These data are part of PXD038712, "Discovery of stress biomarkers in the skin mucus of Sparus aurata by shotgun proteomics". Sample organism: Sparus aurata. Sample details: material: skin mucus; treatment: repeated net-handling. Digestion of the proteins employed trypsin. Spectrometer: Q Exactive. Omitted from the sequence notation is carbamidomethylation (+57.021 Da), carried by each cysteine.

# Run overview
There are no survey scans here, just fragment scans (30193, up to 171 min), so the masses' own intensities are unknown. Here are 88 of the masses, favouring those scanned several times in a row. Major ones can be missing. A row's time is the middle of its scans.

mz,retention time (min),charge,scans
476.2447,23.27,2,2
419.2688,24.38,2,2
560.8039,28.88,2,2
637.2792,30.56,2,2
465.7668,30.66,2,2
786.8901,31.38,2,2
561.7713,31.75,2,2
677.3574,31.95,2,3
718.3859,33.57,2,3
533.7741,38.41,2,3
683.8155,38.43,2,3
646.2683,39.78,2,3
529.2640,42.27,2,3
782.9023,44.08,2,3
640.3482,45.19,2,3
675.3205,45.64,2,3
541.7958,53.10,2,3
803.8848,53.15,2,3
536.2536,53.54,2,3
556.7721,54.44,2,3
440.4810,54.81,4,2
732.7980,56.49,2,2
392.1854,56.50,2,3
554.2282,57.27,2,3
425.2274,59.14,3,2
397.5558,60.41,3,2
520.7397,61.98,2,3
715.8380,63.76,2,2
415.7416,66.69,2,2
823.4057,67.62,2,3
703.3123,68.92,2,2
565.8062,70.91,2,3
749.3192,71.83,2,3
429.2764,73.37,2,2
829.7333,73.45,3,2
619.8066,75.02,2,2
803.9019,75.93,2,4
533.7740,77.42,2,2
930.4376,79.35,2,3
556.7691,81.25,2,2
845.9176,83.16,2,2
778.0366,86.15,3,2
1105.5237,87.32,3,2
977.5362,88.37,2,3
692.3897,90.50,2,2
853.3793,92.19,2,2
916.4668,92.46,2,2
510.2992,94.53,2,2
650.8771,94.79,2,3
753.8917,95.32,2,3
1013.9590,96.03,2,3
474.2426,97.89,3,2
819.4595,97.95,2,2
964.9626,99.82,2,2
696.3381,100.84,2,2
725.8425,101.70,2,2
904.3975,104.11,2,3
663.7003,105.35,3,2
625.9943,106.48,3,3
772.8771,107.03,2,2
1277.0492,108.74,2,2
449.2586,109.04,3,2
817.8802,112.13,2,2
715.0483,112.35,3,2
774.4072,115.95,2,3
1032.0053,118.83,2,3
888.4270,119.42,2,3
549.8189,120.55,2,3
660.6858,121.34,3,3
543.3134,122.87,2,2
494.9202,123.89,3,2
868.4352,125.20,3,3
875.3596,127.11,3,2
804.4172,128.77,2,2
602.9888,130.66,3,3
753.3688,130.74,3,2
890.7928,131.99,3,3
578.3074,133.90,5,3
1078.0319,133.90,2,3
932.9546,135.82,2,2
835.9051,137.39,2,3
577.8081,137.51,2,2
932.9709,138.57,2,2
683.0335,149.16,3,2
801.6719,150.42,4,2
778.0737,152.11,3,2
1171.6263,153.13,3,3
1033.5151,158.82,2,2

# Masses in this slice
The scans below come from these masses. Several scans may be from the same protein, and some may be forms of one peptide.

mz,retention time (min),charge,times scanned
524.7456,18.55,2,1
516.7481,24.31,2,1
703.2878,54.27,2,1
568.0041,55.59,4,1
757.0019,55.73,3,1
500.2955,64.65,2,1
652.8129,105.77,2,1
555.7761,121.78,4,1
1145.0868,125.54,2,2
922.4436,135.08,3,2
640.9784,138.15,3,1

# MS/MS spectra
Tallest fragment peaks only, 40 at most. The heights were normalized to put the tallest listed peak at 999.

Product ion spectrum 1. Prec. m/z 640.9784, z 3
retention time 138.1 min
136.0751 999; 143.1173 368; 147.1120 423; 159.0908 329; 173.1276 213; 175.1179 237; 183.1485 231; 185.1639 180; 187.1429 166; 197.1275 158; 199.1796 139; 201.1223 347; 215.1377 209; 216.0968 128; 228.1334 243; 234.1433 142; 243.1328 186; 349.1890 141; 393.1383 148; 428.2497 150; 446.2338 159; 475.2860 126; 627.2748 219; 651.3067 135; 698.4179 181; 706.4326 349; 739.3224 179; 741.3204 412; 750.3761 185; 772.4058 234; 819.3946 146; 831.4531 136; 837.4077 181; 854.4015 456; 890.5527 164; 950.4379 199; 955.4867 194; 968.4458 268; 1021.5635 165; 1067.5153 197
Proposed sequence: GIDIHDVSMVLNYDMAK
Confidence in the match: 99%
Lower-ranked matches: none in contention
Source protein: Probable ATP-dependent RNA helicase DDX23 (DDX23, A0A671VTA5)
Matched peaks:
136.08 imm Y
143.12 a2
147.11 y1
201.12 y2-NH3
228.13 internal LN
349.19 y3
393.14 internal NYD
627.27 y5
651.31 b6
741.32 y6
750.38 b7
819.39 b8-H2O
837.41 b8
854.40 y7
950.44 b9-H2O
968.45 b9
1067.52 b10

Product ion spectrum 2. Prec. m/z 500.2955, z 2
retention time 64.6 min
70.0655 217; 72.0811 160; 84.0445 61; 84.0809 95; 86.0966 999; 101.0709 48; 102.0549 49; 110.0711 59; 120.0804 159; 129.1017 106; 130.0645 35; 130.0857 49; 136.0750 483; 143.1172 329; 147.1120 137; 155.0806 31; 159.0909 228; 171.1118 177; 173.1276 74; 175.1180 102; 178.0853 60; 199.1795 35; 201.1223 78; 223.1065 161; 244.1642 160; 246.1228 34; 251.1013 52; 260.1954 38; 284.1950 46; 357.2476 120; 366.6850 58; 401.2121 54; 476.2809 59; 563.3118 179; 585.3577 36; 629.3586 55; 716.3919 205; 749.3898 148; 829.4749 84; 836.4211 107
Proposed sequence: GLLSQGSPLK
Confidence in the match: 99%
Lower-ranked matches: none in contention
Source protein: Glutamate--cysteine ligase (GCLC, A0A671YMF6)
Matched peaks:
70.07 imm P
84.04 imm Q-NH3
84.08 imm K-NH3
86.10 imm L/I
101.07 imm Q
129.10 y1-H2O
130.09 y1-NH3
143.12 a2
147.11 y1
171.11 b2
173.13 internal LS-CO
201.12 internal LS
260.20 y2
284.20 b3
357.25 y3
629.36 y6
716.39 y7
829.47 y8
Likely also present: YSWSSTLR/2 at m/z 500.25, with y1 175.12, b2 251.10, y4 476.28, y5 563.31, y6 749.39, y7 836.42

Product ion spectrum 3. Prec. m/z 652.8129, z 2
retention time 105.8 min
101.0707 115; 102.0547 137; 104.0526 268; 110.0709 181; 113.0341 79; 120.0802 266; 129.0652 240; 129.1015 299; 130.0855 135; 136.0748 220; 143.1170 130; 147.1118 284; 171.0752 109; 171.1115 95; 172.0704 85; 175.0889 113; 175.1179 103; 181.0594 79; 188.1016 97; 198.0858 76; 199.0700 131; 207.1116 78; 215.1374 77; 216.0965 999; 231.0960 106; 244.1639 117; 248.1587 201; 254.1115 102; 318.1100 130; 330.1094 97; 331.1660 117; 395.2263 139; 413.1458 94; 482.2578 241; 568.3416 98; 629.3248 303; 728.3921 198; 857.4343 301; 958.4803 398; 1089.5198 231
Proposed sequence: TNMTEVFSFTK
Confidence in the match: 99%
Lower-ranked matches: none in contention
Source protein: Bryoporin-like (LOC115571286, A0A671XID9)
Matched peaks:
102.05 imm E
104.05 imm M
120.08 imm F
129.10 y1-H2O
130.09 y1-NH3
147.11 y1
188.10 a2
198.09 b2-H2O
199.07 b2-NH3
216.10 b2
231.10 internal TE
248.16 y2
330.11 b3-NH3
395.23 y3
482.26 y4
629.32 y5
728.39 y6
857.43 y7
958.48 y8
1089.52 y9

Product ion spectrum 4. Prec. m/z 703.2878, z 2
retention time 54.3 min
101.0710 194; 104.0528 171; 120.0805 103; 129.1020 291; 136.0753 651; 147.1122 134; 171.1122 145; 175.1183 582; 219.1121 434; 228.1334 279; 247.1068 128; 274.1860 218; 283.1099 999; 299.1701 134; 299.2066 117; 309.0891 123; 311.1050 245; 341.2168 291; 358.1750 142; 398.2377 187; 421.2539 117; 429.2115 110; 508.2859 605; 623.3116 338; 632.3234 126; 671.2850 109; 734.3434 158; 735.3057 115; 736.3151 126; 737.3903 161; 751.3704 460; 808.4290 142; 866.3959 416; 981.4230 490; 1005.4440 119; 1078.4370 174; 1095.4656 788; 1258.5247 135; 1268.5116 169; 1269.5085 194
Proposed sequence: M(+15.99)YNDDQDSFVR
Confidence in the match: 99%
Lower-ranked matches: none in contention
Source protein: Bryoporin-like (LOC115571286, A0A671XID9)
Matched peaks:
101.07 imm Q
104.05 imm M
120.08 imm F
136.08 imm Y
175.12 y1
247.11 b2-CH4SO
274.19 y2
283.11 a2
311.11 b2
421.25 y3
508.29 y4
623.31 y5
671.29 precursor-CH4SO++
734.34 y6-NH3
751.37 y6
866.40 y7
981.42 y8
1078.44 y9-NH3
1095.47 y9
1258.52 y10
Likely also present: VAGVAVVAPNANPPK/2 at m/z 702.40, with y1 147.11, b2 171.11, b3 228.13, y3 341.22, b5 398.24, y7 737.39, y8 808.43

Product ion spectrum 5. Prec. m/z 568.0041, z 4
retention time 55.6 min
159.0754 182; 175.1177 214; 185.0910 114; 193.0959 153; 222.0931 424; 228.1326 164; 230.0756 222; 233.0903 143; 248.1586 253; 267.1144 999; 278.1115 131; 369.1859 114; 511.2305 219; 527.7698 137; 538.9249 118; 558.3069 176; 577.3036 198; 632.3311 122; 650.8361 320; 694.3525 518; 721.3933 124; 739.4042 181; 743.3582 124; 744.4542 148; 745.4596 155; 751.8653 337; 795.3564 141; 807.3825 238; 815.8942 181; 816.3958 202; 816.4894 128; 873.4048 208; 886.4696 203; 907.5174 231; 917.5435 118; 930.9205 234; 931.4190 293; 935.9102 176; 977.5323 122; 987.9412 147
Proposed sequence: MYNDDQDSFVRHEANGSGVK
Confidence in the match: 99%
Lower-ranked matches: none in contention
Source protein: Bryoporin-like (LOC115571286, A0A671XID9)
Matched peaks:
230.08 internal ND
267.11 a2
278.11 internal YN
527.77 y10++
577.30 y11++
632.33 y7
650.84 y12++
694.35 y13++
743.36 y8-H2O
751.87 y14++
807.38 y15-NH3++
815.89 y15++
816.40 y15++ M+1
873.40 y16++
930.92 y17++
931.42 y17++ M+1
987.94 y18++

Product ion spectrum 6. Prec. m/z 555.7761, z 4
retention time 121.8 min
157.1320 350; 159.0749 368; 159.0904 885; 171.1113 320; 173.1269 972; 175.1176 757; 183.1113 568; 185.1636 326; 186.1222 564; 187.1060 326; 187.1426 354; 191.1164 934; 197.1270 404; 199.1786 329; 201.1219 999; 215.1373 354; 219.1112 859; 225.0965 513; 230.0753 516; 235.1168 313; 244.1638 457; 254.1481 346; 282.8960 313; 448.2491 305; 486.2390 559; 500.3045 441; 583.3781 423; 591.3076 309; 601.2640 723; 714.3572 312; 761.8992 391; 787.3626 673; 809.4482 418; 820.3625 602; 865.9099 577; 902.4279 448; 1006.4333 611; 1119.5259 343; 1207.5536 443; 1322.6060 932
Proposed sequence: ISAFAALSHPYFQSVDSHSR
Confidence in the match: 90%
Lower-ranked matches: none in contention
Source protein: cyclin-dependent kinase (CDK6, A0A671TN83)
Matched peaks:
159.07 internal SA
173.13 a2
175.12 y1
183.11 b2-H2O
187.11 internal SV
191.12 internal AF-CO
201.12 b2
219.11 internal AF
225.10 internal SH
235.12 internal HP
244.16 a3
254.15 b3-H2O
486.24 y4
601.26 y5
787.36 y7
865.91 y15++
902.43 b17-H2O++
1322.61 y11

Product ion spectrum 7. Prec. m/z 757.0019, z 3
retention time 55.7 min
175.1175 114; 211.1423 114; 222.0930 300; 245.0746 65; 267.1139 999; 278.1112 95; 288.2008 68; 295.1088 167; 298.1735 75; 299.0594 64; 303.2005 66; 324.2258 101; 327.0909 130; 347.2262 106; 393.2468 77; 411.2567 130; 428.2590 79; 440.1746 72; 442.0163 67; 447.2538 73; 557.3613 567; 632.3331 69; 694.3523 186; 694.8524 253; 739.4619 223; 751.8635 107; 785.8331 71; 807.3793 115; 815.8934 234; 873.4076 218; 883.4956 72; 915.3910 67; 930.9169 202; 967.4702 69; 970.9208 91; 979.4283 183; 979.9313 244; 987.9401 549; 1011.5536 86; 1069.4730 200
The same neutral mass as scan 5, in a different charge state and at about the same time. The peaks in common include that scan's y7, y13++, y14++, y15++, y16++, y17++ and y18++.
Proposed sequence: MYNDDQDSFVRHEANGSGVK
Confidence in the match: 99%
Lower-ranked matches: none in contention
Source protein: Bryoporin-like (LOC115571286, A0A671XID9)
Matched peaks:
267.11 a2
278.11 internal YN
295.11 b2
303.20 y3
447.25 y5
632.33 y7
694.35 y13++
694.85 y13++ M+1
751.86 y14++
807.38 y15-NH3++
815.89 y15++
873.41 y16++
930.92 y17++
979.43 y18-NH3++
979.93 y18-NH3++ M+1
987.94 y18++
1069.47 y19++

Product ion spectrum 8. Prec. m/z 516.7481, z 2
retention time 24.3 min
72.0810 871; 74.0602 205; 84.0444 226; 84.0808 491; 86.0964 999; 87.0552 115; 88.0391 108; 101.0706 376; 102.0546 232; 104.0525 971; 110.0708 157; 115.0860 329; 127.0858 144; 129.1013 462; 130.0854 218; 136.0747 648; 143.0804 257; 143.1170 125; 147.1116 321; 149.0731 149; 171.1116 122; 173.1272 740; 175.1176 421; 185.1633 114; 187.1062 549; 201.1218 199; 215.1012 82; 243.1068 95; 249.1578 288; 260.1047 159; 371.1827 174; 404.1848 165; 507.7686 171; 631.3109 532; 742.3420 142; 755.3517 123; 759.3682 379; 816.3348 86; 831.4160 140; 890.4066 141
Proposed sequence: AAMQNLNDR
Confidence in the match: 99%
Lower-ranked matches: none in contention
Source protein: Keratin, type I cytoskeletal 13-like (LOC115575999, A0A671WD04) (or a close relative)
Matched peaks:
84.04 imm Q-NH3
86.10 imm L/I
87.06 imm N
88.04 imm D
101.07 imm Q
104.05 imm M
115.09 a2
143.08 b2
175.12 y1
371.18 y6-H2O++
404.18 y3
631.31 y5
742.34 y6-NH3
759.37 y6
890.41 y7

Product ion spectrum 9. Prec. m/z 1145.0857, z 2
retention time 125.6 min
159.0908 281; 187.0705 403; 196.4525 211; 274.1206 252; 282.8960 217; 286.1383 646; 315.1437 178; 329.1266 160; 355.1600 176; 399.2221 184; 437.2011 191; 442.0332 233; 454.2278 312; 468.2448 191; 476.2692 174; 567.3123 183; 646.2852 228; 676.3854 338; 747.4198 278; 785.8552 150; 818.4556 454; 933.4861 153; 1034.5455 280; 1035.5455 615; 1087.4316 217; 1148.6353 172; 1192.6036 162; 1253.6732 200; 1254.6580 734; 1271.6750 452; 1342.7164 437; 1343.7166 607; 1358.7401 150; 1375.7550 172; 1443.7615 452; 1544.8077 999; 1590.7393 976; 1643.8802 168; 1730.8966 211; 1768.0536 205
Proposed sequence: GEVLCSVTTAQPLDAASLSELK
Confidence in the match: 99%
Lower-ranked matches: none in contention
Source protein: ATP synthase peripheral stalk subunit OSCP, mitochondrial (ATP5O, A0A0F6MX75)
Matched peaks:
187.07 b2
274.12 internal LC
286.14 b3
399.22 b4
454.23 internal QPLD
468.24 internal PLDAA
476.27 y4
646.29 b6
676.39 y6
747.42 y7
818.46 y8
933.49 y9
1253.67 y12-H2O
1254.66 y12-NH3
1271.68 y12
1342.72 y13
1343.72 y13 M+1
1443.76 y14
1544.81 y15
1643.88 y16
1730.90 y17

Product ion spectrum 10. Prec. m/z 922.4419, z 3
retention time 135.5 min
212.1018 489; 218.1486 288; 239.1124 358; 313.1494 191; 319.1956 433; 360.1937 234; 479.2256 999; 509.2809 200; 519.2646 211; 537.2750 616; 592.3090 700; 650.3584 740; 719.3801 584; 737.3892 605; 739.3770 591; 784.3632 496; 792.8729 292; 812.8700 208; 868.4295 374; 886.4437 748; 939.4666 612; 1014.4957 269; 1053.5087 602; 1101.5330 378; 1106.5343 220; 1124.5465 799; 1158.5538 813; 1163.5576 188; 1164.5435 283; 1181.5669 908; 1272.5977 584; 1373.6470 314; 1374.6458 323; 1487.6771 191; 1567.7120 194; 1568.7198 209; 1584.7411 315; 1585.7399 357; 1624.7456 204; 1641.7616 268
Proposed sequence: no reliable match

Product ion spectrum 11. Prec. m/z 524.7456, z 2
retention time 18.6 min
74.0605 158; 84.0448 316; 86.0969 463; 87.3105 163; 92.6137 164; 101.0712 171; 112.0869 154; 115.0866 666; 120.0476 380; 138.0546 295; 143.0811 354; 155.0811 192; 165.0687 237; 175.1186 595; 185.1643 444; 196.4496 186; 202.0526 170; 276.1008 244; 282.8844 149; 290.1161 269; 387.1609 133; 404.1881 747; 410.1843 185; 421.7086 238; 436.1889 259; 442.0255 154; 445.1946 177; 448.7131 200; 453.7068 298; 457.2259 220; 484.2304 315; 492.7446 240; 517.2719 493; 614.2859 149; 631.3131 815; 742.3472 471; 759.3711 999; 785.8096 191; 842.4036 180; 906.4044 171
Relative to scan 8, this peptide measures about 15.99 Da heavier. Shared peaks include that scan's b2, y1, y3, y5 and y6. Shifted by that mass: scan 8's y7 to 906.40.
Proposed sequence: AAM(+15.99)QNLNDR
Confidence in the match: 99%
Lower-ranked matches: none in contention
Source protein: Keratin, type I cytoskeletal 13-like (LOC115575999, A0A671WD04) (or a close relative)
Matched peaks:
84.04 imm Q-NH3
86.10 imm L/I
101.07 imm Q
112.09 imm R-NH3
115.09 a2
143.08 b2
175.12 y1
276.10 internal M(+15.99)Q
290.12 b3
387.16 y3-NH3
404.19 y3
421.71 y7-CH4SO++
445.19 y7-NH3++
453.71 y7++
492.74 precursor-CH4SO++
517.27 y4
614.29 y5-NH3
631.31 y5
742.35 y6-NH3
759.37 y6
842.40 y7-CH4SO
906.40 y7

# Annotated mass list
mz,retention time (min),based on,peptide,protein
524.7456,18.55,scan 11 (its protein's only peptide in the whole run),AAM(+15.99)QNLNDR,"Keratin, type I cytoskeletal 13-like (A0A671WD04) (or a close relative) (rests on one peptide)"
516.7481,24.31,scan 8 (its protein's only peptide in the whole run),AAMQNLNDR,"Keratin, type I cytoskeletal 13-like (A0A671WD04) (or a close relative) (rests on one peptide)"
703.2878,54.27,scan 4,M(+15.99)YNDDQDSFVR,Bryoporin-like (A0A671XID9)
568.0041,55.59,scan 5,MYNDDQDSFVRHEANGSGVK,Bryoporin-like (A0A671XID9)
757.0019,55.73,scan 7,MYNDDQDSFVRHEANGSGVK,Bryoporin-like (A0A671XID9)
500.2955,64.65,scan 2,GLLSQGSPLK,GCLC
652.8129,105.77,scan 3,TNMTEVFSFTK,Bryoporin-like (A0A671XID9)
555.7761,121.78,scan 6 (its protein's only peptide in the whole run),ISAFAALSHPYFQSVDSHSR,CDK6 (rests on one peptide)
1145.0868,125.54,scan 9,GEVLCSVTTAQPLDAASLSELK,ATP5O
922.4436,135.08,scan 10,unknown,-
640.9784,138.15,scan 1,GIDIHDVSMVLNYDMAK,DDX23

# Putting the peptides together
- Scans 3, 4, 5 and 7: 3 peptides of Bryoporin-like (LOC115571286, A0A671XID9). These scans cover residues 53-63 and 127-146 of its 174 residues.